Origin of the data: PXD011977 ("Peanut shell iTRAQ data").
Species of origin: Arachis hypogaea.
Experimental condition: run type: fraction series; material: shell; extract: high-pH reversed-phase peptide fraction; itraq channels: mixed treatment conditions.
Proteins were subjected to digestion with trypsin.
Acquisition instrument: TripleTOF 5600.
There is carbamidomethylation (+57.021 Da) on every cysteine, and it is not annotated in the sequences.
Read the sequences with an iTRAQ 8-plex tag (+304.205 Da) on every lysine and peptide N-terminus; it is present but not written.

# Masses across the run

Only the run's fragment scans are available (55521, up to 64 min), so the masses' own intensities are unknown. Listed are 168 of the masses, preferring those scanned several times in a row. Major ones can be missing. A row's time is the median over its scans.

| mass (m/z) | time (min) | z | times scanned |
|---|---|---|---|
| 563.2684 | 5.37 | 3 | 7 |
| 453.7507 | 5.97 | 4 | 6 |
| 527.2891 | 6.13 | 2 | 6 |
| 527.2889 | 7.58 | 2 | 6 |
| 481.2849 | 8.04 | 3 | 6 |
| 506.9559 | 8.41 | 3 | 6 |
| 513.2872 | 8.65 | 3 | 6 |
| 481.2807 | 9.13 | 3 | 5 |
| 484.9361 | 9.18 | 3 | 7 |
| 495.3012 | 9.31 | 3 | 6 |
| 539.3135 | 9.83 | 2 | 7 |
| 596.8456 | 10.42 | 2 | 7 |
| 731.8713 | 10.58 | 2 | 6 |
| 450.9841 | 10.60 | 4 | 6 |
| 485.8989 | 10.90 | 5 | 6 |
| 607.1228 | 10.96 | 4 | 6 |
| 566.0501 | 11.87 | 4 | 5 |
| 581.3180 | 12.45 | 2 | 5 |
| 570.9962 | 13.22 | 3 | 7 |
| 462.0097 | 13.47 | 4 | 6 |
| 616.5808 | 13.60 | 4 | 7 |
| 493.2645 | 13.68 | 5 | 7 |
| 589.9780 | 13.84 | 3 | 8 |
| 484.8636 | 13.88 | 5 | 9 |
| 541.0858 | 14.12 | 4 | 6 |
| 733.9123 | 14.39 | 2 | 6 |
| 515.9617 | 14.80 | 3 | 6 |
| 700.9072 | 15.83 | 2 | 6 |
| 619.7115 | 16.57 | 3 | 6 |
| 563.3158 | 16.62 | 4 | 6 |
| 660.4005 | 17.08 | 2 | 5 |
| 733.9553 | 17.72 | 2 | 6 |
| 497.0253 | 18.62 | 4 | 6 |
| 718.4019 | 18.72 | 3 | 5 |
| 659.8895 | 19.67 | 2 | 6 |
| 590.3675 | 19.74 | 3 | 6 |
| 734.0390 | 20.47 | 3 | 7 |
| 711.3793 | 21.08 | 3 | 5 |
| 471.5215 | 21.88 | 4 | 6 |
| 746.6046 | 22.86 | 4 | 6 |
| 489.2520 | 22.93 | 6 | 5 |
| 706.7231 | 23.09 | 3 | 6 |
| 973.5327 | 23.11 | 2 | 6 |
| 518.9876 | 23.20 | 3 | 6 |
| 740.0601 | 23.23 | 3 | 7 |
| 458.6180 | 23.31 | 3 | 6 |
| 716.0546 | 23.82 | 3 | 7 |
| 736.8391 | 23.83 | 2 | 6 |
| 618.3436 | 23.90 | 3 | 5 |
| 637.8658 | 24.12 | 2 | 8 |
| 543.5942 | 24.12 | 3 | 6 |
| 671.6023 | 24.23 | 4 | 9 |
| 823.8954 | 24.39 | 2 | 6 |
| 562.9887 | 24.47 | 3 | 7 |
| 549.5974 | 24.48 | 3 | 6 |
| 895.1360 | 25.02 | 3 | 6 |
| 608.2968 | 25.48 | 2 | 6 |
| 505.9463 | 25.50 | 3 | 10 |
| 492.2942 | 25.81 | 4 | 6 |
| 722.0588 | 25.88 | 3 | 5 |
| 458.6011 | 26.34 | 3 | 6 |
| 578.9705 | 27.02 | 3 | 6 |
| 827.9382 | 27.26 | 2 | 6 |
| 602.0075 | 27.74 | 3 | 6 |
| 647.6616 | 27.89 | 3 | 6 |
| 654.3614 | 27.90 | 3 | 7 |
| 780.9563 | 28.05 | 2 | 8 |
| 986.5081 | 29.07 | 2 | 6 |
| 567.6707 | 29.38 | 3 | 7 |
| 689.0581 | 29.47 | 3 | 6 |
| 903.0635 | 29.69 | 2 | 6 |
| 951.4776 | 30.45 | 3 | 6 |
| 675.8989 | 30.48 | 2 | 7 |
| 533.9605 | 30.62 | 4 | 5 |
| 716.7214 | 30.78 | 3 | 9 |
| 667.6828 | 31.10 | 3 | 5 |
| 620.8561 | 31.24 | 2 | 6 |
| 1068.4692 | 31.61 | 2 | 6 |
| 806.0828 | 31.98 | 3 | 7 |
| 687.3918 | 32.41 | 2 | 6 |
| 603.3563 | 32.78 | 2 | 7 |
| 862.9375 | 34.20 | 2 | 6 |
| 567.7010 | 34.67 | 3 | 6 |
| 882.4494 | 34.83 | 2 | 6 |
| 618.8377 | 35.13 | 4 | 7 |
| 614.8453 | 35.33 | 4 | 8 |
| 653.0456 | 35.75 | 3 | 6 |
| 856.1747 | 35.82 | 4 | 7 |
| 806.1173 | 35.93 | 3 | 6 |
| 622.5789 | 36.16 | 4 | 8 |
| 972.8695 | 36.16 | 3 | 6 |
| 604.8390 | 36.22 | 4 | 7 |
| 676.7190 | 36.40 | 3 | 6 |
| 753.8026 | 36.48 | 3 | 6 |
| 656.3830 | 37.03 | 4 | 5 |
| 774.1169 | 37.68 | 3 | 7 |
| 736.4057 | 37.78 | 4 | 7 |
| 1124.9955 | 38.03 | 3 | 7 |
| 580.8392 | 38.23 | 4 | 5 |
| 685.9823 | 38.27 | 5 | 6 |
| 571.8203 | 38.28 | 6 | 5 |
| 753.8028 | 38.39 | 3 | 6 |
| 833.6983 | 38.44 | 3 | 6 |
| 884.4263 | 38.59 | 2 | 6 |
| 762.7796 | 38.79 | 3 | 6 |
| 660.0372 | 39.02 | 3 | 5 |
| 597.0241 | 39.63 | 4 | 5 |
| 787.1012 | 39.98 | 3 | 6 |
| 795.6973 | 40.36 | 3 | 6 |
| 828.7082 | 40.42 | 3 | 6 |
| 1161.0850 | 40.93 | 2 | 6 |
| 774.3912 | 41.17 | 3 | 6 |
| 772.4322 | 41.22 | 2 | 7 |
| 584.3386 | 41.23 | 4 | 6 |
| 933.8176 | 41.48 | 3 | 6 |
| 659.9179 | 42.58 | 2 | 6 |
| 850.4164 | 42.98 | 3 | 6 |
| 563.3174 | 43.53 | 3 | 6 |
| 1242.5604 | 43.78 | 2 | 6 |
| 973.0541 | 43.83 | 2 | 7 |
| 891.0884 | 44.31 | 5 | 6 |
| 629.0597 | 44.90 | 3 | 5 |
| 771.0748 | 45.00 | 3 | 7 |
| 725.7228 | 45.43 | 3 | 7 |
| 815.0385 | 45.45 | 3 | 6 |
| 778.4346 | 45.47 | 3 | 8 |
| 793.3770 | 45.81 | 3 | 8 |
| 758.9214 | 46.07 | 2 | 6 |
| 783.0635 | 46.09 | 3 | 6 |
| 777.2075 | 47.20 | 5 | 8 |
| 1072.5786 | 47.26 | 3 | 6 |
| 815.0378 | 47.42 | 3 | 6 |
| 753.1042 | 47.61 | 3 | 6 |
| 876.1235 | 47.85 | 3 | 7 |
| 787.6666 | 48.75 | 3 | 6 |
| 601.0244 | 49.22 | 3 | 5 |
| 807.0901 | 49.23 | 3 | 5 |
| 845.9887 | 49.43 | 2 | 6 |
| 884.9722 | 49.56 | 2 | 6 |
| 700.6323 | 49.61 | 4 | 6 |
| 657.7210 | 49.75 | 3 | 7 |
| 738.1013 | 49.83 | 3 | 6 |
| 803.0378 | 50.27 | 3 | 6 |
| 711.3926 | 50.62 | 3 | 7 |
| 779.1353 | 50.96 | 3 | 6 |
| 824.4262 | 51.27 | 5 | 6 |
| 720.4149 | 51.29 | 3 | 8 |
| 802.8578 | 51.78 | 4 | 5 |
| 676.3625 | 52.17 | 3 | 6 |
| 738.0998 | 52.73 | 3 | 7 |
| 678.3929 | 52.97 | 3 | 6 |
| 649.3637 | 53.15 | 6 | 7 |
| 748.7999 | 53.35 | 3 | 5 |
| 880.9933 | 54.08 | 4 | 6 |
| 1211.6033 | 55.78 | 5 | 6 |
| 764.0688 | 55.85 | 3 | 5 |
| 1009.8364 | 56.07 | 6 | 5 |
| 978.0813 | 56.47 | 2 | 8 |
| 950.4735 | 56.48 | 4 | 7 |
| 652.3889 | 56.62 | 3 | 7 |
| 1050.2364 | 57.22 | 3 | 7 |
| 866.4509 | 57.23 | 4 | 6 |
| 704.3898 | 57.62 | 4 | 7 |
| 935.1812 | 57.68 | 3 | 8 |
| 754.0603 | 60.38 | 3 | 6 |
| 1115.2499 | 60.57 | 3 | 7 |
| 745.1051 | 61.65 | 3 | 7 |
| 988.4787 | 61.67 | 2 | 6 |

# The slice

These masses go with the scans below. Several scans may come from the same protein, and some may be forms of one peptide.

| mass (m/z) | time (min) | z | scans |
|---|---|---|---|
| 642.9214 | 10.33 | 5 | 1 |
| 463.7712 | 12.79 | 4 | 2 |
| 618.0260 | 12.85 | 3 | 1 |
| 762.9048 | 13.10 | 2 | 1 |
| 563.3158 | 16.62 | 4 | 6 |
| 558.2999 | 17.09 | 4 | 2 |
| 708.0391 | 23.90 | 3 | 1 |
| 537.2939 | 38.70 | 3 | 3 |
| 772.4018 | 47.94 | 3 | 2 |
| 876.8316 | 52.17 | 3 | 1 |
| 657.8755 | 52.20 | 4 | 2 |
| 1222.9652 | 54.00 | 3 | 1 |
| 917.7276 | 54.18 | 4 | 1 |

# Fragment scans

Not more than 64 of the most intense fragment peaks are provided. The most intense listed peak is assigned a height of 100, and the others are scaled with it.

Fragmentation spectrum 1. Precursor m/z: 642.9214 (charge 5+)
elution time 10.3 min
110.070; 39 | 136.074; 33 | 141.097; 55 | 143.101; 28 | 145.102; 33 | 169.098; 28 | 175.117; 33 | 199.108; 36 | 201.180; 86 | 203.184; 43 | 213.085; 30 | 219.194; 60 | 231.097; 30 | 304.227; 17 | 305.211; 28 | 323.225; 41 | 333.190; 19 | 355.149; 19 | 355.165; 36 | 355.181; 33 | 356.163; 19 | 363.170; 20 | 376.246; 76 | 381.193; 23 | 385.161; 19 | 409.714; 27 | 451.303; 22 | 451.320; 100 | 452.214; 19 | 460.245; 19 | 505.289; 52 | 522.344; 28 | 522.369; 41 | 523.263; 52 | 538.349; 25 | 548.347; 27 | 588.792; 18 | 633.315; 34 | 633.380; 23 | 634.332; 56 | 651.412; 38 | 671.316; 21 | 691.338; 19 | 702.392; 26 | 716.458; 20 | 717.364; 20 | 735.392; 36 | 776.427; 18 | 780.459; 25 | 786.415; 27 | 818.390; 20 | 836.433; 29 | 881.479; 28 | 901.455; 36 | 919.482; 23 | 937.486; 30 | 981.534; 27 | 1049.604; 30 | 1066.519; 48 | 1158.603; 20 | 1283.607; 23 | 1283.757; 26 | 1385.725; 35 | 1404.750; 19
Assignments:
y1: 451.320
y5: 881.479
b1: 376.246
b2: 505.289
b3: 634.332
b4: 735.392
b5: 836.433
b6: 937.486
b7: 1066.519
y3-18: 633.380
b4-18: 717.364
b6-18: 919.482
whole tag: 305.211
Ranked matches:
- AEETTTEQAATEAPAPEQ(deam)PATEEAK picked at isotope +1 (confidence 50%)
- AEETTTEQ(deam)AATEAPAPEQPATEEAK picked at isotope +1 (confidence 40%)
- something unlisted (confidence 10%)
From: Uncharacterized protein (Ahy_A01g000719, A0A445EL02)

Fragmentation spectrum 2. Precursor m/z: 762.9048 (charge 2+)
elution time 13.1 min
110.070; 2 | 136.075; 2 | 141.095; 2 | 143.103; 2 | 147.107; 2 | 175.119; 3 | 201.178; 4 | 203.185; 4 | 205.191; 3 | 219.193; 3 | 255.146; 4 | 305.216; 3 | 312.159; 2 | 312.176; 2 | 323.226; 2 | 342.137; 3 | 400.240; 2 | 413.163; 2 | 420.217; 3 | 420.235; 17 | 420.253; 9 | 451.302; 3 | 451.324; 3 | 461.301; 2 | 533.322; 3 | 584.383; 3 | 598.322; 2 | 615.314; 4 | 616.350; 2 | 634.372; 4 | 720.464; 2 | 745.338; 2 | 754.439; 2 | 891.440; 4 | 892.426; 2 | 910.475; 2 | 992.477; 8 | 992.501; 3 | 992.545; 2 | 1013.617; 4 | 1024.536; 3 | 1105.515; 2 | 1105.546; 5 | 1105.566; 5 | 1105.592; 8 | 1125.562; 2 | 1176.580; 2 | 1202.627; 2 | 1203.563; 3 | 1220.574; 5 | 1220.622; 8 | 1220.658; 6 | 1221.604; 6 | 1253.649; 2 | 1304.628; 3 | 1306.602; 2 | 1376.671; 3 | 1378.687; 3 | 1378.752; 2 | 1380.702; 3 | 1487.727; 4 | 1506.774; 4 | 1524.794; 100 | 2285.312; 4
Assignments:
y1: 175.119
y6: 615.314
y8: 891.440
y9: 992.477
y10: 1105.566
b1: 420.235
b2: 533.322
b3: 634.372
b5: 910.475
b6: 1024.536
b7: 1125.562
b9: 1253.649
y2-17: 255.146
b3-18: 616.350
prec: 1524.794
Ranked matches:
- DITFENTAGPR (confidence 99%)
From: Pectinesterase (Ahy_A03g014223, A0A445DXI5)

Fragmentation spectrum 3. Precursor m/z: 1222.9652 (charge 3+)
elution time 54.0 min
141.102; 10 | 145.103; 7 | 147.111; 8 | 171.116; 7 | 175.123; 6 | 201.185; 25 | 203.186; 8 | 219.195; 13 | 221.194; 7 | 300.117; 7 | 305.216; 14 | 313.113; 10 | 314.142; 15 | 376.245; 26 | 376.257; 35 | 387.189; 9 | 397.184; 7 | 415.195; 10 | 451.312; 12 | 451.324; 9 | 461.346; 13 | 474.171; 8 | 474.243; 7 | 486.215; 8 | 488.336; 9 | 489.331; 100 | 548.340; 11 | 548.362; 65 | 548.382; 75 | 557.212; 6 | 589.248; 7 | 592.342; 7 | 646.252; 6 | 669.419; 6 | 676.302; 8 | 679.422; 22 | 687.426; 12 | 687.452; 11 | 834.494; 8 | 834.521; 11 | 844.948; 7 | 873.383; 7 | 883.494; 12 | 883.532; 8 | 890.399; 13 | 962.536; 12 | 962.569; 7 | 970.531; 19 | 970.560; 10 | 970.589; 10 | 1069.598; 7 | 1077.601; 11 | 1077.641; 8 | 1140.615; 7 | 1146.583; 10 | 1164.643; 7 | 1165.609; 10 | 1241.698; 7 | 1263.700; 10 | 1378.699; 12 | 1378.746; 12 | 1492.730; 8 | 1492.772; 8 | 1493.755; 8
Assignments:
y1: 451.324
y2: 548.362
y3: 679.422
y5: 883.494
y6: 970.531
y7: 1069.598
y9: 1241.698
b1: 376.245
b2: 489.331
b4: 687.426
b5: 834.494
b6: 962.569
b7: 1077.601
b8: 1164.643
b9: 1263.700
b10: 1378.699
b12: 1492.772
b4-18: 669.419
a2: 461.346
DTAV internal: 387.189
PTDTA internal: 486.215
Ranked matches:
- ALPTFQDSVDGGLTVFCPTDTAVSGFMPK (confidence 99%)
From: FAS1 domain-containing protein (Ahy_B07g088926, A0A444YFZ4)

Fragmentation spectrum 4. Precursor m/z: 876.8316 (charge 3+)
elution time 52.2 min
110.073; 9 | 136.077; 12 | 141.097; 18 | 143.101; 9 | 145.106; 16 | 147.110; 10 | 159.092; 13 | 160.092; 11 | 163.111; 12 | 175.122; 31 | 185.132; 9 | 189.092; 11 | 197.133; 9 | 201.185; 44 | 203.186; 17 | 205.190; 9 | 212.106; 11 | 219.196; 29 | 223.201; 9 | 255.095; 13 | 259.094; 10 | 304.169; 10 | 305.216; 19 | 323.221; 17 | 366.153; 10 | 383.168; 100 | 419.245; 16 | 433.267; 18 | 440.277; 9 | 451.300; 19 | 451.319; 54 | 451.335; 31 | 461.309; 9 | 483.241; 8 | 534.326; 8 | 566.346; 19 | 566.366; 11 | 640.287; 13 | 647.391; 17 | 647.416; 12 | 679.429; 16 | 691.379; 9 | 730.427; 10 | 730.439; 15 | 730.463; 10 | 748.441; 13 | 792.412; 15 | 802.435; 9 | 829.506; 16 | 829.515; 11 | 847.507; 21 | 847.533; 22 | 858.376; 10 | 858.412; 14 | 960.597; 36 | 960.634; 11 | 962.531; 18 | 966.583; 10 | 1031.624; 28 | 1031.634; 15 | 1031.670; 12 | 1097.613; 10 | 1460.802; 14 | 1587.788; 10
Assignments:
y1: 451.319
y2: 566.346
y3: 679.429
y5^2: 440.277
y6: 966.583
y7: 1097.613
b1: 433.267
b2: 534.326
b3: 647.391
b4: 748.441
b5: 847.507
b6: 960.597
b7: 1031.634
b11: 1460.802
b4-18: 730.439
b5-18: 829.506
Ranked matches:
- QTITVLALDNSAMSSLLDK (confidence 99%)
From: FAS1 domain-containing protein (Ahy_B07g088926, A0A444YFZ4)

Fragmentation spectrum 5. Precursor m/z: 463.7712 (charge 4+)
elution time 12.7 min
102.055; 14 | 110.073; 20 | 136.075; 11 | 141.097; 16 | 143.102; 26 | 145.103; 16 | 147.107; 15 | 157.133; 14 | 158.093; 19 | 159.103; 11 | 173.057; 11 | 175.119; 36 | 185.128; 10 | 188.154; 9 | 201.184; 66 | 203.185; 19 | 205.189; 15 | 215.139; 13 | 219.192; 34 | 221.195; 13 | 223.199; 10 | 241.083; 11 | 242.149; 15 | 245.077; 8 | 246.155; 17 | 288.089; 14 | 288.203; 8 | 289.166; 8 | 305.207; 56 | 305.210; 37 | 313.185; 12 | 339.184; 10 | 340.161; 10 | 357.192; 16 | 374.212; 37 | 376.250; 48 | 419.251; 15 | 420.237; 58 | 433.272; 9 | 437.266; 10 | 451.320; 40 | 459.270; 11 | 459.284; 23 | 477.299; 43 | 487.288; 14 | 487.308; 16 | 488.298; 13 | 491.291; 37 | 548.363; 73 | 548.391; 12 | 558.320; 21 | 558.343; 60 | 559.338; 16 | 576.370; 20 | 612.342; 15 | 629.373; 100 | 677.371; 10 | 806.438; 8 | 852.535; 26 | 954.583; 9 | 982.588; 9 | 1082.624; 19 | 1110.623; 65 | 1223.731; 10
Assignments:
y1: 175.119
y2: 246.155
y3: 374.212
y4: 487.308
y5: 558.343
y6: 629.373
b1: 420.237
b2: 852.535
b3^2: 491.291
b4: 1110.623
b5: 1223.731
y1-17: 158.093
y3-17: 357.192
y6-17: 612.342
a4: 1082.624
prec-18^4: 459.270
ALQ internal: 313.185
E immonium: 102.055
whole tag: 305.210
Ranked matches:
- DKEELAALQAR (confidence 90%)
From: FAD-binding PCMH-type domain-containing protein (Ahy_A02g007784, A0A445EDF0)

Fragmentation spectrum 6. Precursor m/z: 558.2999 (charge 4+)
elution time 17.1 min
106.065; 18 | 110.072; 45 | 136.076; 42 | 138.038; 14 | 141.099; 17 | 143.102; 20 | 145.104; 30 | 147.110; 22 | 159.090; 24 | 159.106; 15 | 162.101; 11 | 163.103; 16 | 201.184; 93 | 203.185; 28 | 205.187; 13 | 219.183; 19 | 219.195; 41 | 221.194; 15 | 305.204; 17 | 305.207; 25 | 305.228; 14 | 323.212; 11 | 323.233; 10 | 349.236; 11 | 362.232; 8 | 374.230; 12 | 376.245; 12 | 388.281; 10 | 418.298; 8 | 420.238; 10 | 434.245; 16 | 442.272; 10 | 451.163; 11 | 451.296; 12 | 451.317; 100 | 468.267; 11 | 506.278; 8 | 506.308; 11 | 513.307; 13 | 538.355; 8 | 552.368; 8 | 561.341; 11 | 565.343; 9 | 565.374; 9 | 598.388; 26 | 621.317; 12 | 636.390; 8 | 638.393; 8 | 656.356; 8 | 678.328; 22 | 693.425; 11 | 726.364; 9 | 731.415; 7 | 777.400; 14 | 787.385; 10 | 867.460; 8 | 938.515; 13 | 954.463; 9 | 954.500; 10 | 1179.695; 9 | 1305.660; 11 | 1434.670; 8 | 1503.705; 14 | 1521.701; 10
Assignments:
y1: 451.317
y3: 636.390
y4: 693.425
b2: 506.278
b3: 621.317
b4: 678.328
b5: 777.400
Ranked matches:
- SNN(deam)GVMNTLATEGANK (confidence 70%)
- something unlisted (confidence 30%)
From: FAS1 domain-containing protein (Ahy_B07g088926, A0A444YFZ4), if the peptide is right

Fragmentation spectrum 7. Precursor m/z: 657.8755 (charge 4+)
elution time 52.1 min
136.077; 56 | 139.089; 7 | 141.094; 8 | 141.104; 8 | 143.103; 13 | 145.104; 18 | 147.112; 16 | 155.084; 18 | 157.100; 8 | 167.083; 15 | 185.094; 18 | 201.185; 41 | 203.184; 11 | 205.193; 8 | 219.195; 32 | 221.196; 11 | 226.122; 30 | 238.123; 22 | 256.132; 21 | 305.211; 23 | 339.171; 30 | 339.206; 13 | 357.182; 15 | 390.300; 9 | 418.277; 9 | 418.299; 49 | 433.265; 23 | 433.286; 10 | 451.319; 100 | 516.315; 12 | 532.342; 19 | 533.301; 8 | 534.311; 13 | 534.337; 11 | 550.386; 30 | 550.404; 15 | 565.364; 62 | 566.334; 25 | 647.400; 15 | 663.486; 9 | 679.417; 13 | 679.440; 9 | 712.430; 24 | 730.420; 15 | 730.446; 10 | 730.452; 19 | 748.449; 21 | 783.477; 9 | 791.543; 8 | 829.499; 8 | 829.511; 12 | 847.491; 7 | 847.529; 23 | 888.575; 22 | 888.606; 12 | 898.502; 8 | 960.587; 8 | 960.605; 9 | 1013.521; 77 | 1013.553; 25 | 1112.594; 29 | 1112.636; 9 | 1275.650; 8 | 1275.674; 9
The same neutral mass as scan 4, at another charge and at about the same time. The peaks in common include scan 4's b1, b3, b4, b6, y1, y2 and y3.
Assignments:
y1: 451.319
y2: 566.334
y3: 679.440
b1: 433.265
b2: 534.311
b3: 647.400
b4: 748.449
b5: 847.529
b6: 960.605
b2-18: 516.315
b4-18: 730.446
b5-18: 829.511
whole tag: 305.211
Ranked matches:
- QTITVLALDNSAMSSLLDK (confidence 99%)
From: FAS1 domain-containing protein (Ahy_B07g088926, A0A444YFZ4)

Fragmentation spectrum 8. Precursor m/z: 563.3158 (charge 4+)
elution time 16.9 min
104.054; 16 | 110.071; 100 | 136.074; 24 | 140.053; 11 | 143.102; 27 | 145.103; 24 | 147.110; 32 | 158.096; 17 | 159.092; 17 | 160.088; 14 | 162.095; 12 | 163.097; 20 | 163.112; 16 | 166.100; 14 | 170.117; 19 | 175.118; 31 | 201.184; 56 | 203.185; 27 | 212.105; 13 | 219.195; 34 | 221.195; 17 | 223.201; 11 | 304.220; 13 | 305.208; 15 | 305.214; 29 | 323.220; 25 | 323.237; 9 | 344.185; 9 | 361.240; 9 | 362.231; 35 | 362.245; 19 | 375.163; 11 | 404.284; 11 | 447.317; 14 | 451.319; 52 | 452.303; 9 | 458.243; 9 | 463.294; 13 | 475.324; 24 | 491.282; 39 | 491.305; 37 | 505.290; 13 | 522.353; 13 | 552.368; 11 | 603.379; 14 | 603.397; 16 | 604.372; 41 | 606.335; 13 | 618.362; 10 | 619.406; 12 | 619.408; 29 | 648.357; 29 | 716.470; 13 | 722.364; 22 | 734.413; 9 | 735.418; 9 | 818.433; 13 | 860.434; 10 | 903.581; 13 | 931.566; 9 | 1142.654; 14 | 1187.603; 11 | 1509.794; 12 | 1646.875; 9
Assignments: nothing assigned
Ranked matches: unassigned

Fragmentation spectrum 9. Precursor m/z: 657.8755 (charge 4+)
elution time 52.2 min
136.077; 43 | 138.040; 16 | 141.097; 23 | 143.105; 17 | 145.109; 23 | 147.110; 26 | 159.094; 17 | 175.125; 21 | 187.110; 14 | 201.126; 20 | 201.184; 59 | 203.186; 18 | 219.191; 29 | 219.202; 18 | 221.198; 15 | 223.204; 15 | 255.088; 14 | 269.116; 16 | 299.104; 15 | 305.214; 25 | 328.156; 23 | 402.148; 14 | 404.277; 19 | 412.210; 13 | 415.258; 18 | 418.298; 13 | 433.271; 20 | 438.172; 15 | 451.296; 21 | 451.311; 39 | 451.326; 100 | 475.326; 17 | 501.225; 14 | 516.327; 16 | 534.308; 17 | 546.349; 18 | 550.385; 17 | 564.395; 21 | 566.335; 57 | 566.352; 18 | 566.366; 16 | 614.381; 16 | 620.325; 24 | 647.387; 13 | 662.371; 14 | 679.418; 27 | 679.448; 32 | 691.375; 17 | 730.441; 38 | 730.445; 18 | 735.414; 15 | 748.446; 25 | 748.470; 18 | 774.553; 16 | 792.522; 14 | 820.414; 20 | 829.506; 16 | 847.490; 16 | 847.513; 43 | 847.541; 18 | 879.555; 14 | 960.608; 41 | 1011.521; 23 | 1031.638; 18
The same precursor as scan 7 and at about the same time. The peaks in common include that scan's b1, b4, b5, b6 and y1.
Assignments:
y1: 451.311
y2: 566.352
y3: 679.418
y4: 792.522
y5: 879.555
b1: 433.271
b4: 748.446
b5: 847.513
b6: 960.608
b7: 1031.638
b4-18: 730.441
b5-18: 829.506
whole tag: 305.214
Ranked matches:
- QTITVLALDNSAMSSLLDK (confidence 99%)
From: FAS1 domain-containing protein (Ahy_B07g088926, A0A444YFZ4)

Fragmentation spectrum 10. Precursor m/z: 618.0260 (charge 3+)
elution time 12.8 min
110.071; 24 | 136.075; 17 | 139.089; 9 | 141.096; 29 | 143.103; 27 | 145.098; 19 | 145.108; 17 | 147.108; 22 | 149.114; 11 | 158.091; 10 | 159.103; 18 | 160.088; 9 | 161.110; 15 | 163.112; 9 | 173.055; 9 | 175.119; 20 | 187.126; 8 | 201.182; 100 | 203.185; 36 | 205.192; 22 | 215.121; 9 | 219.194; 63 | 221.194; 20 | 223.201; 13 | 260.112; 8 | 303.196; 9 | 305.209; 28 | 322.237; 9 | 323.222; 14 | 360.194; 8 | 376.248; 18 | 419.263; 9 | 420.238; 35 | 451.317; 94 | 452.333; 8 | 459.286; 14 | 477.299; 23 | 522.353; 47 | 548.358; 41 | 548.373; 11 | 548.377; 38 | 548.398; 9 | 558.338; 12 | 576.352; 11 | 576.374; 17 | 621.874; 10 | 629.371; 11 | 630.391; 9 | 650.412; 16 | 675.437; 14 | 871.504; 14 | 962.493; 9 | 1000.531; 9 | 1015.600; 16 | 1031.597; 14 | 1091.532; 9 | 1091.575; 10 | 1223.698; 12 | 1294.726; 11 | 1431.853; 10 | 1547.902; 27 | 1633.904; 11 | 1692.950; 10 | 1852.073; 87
Same neutral mass as scan 5, at another charge and at about the same time. The peaks in common include that scan's b1, y1, y5 and y6.
Assignments:
y1: 175.119
y5: 558.338
y6: 629.371
y8: 871.504
y9: 1000.531
b1: 420.238
b5: 1223.698
b6: 1294.726
y1-17: 158.091
prec: 1852.073
Ranked matches:
- DKEELAALQAR (confidence 90%)
From: FAD-binding PCMH-type domain-containing protein (Ahy_A02g007784, A0A445EDF0)

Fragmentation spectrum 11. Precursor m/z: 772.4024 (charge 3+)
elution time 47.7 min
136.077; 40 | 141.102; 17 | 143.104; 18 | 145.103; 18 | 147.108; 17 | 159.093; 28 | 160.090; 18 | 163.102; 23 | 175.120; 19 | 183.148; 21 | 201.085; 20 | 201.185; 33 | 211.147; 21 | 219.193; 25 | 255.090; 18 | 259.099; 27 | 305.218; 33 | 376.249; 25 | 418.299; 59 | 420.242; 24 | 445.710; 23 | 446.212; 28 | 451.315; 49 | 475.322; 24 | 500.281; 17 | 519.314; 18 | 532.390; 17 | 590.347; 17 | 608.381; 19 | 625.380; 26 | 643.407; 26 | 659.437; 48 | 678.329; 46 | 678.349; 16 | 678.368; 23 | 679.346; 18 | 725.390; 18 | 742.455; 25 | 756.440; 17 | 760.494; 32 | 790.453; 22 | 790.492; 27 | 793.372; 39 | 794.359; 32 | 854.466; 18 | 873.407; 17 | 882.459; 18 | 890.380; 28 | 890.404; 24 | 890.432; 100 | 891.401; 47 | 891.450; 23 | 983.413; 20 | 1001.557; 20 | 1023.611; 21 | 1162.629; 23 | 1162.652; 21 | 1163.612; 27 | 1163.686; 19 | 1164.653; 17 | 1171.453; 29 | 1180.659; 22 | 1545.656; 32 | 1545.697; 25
Assignments: nothing assigned
Ranked matches: not identified

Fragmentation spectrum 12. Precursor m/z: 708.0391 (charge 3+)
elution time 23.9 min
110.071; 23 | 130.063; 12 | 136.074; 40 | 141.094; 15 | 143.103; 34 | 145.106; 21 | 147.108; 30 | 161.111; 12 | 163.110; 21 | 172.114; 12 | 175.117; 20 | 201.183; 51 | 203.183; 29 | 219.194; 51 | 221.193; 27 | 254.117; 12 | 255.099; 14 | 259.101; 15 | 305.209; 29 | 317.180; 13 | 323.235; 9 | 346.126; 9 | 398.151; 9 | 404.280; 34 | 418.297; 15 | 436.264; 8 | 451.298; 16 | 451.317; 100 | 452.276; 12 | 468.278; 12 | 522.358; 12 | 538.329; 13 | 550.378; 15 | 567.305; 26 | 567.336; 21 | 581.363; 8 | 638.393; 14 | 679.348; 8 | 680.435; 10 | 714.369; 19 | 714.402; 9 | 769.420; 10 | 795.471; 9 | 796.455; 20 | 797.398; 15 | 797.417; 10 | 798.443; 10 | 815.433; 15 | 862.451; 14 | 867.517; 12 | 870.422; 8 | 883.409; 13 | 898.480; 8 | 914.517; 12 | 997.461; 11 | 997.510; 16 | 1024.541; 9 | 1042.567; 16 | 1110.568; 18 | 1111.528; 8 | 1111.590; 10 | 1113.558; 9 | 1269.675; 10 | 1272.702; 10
Assignments:
y1: 451.317
y2: 550.378
b1: 452.276
b2: 567.305
b3: 714.369
b4: 815.433
b6: 1042.567
b4-18: 797.417
b6-18: 1024.541
whole tag: 305.209
Ranked matches:
- FDFTVQNDGEDVK (confidence 99%)
From: FAS1 domain-containing protein (Ahy_B07g088926, A0A444YFZ4)

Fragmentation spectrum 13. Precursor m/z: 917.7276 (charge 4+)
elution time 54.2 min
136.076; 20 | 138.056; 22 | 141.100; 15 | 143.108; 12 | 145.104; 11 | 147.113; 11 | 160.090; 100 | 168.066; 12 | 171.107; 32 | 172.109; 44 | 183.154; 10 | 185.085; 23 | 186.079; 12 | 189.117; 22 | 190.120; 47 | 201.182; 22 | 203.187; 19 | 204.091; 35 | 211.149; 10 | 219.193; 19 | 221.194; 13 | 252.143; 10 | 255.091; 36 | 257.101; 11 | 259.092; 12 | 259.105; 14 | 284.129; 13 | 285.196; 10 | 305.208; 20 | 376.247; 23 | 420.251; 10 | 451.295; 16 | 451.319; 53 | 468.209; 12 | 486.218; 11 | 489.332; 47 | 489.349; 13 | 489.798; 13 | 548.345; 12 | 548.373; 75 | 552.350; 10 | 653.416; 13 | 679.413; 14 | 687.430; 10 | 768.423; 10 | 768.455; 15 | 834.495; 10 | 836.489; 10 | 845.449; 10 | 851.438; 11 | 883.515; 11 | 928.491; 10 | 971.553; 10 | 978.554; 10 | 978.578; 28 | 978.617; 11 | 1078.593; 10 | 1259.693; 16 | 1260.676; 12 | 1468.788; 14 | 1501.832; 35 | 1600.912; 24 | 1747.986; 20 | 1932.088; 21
Assignments:
y1: 451.319
y2: 548.373
y3: 679.413
y5: 883.515
b1: 376.247
b2: 489.332
b4: 687.430
b5: 834.495
Ranked matches:
- ALPTFQDSVDGGLTVFCPTDTAVSGFMPK picked at isotope +1 (confidence 90%)
From: FAS1 domain-containing protein (Ahy_B07g088926, A0A444YFZ4)

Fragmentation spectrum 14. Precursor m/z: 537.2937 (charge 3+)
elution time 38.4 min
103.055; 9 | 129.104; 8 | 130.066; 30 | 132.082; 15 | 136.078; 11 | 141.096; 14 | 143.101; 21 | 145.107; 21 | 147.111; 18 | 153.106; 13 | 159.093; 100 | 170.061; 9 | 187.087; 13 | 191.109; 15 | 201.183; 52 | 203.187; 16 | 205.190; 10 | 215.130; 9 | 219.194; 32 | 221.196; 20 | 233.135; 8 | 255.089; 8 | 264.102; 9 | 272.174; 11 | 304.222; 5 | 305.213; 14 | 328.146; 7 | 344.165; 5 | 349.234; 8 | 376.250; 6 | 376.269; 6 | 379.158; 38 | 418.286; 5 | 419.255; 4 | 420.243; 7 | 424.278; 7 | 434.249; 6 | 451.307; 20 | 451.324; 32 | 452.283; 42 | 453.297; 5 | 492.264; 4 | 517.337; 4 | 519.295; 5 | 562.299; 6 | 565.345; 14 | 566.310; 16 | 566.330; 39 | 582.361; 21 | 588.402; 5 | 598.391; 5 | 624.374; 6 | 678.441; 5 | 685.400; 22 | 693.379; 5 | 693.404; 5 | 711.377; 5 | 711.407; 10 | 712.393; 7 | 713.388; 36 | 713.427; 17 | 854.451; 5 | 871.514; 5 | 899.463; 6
Assignments:
y1: 451.324
y2: 582.361
y3: 711.407
b1: 452.283
b2: 566.330
b3: 713.388
b4: 899.463
y3-18: 693.379
a1: 424.278
a3: 685.400
W immonium: 159.093
whole tag: 305.213
Ranked matches:
- FNFWEMK (confidence 98%)
From: proline--tRNA ligase (Ahy_B07g086985, A0A444YAZ4)

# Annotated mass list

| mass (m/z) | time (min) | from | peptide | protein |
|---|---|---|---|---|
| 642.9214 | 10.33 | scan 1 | AEETTTEQAATEAPAPEQ(deam)PATEEAK picked at isotope +1 (uncertain) | Uncharacterized protein (A0A445EL02) |
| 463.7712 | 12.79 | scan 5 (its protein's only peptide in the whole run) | DKEELAALQAR | FAD-binding PCMH-type domain-containing protein (A0A445EDF0) (rests on one peptide) |
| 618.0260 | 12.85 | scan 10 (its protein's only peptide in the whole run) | DKEELAALQAR | FAD-binding PCMH-type domain-containing protein (A0A445EDF0) (rests on one peptide) |
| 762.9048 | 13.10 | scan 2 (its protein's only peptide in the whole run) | DITFENTAGPR | Pectinesterase (A0A445DXI5) (rests on one peptide) |
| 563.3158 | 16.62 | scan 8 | unlabelled | - |
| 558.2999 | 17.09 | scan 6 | SNN(deam)GVMNTLATEGANK (uncertain) | FAS1 domain-containing protein (A0A444YFZ4), if the peptide is right |
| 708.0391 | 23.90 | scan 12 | FDFTVQNDGEDVK | FAS1 domain-containing protein (A0A444YFZ4) |
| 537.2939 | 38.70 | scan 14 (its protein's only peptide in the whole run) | FNFWEMK | proline--tRNA ligase (A0A444YAZ4) (rests on one peptide) |
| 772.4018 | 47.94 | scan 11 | unlabelled | - |
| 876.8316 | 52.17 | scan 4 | QTITVLALDNSAMSSLLDK | FAS1 domain-containing protein (A0A444YFZ4) |
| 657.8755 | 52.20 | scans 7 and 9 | QTITVLALDNSAMSSLLDK | FAS1 domain-containing protein (A0A444YFZ4) |
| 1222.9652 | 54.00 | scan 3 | ALPTFQDSVDGGLTVFCPTDTAVSGFMPK | FAS1 domain-containing protein (A0A444YFZ4) |
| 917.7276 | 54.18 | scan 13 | ALPTFQDSVDGGLTVFCPTDTAVSGFMPK picked at isotope +1 | FAS1 domain-containing protein (A0A444YFZ4) |

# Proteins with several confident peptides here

- Scans 3, 4, 7, 9, 12 and 13: 3 peptides of FAS1 domain-containing protein (Ahy_B07g088926, A0A444YFZ4). These scans cover residues 61-79, 213-241 and 286-298 of its 406 residues. Scan 6 may belong here too.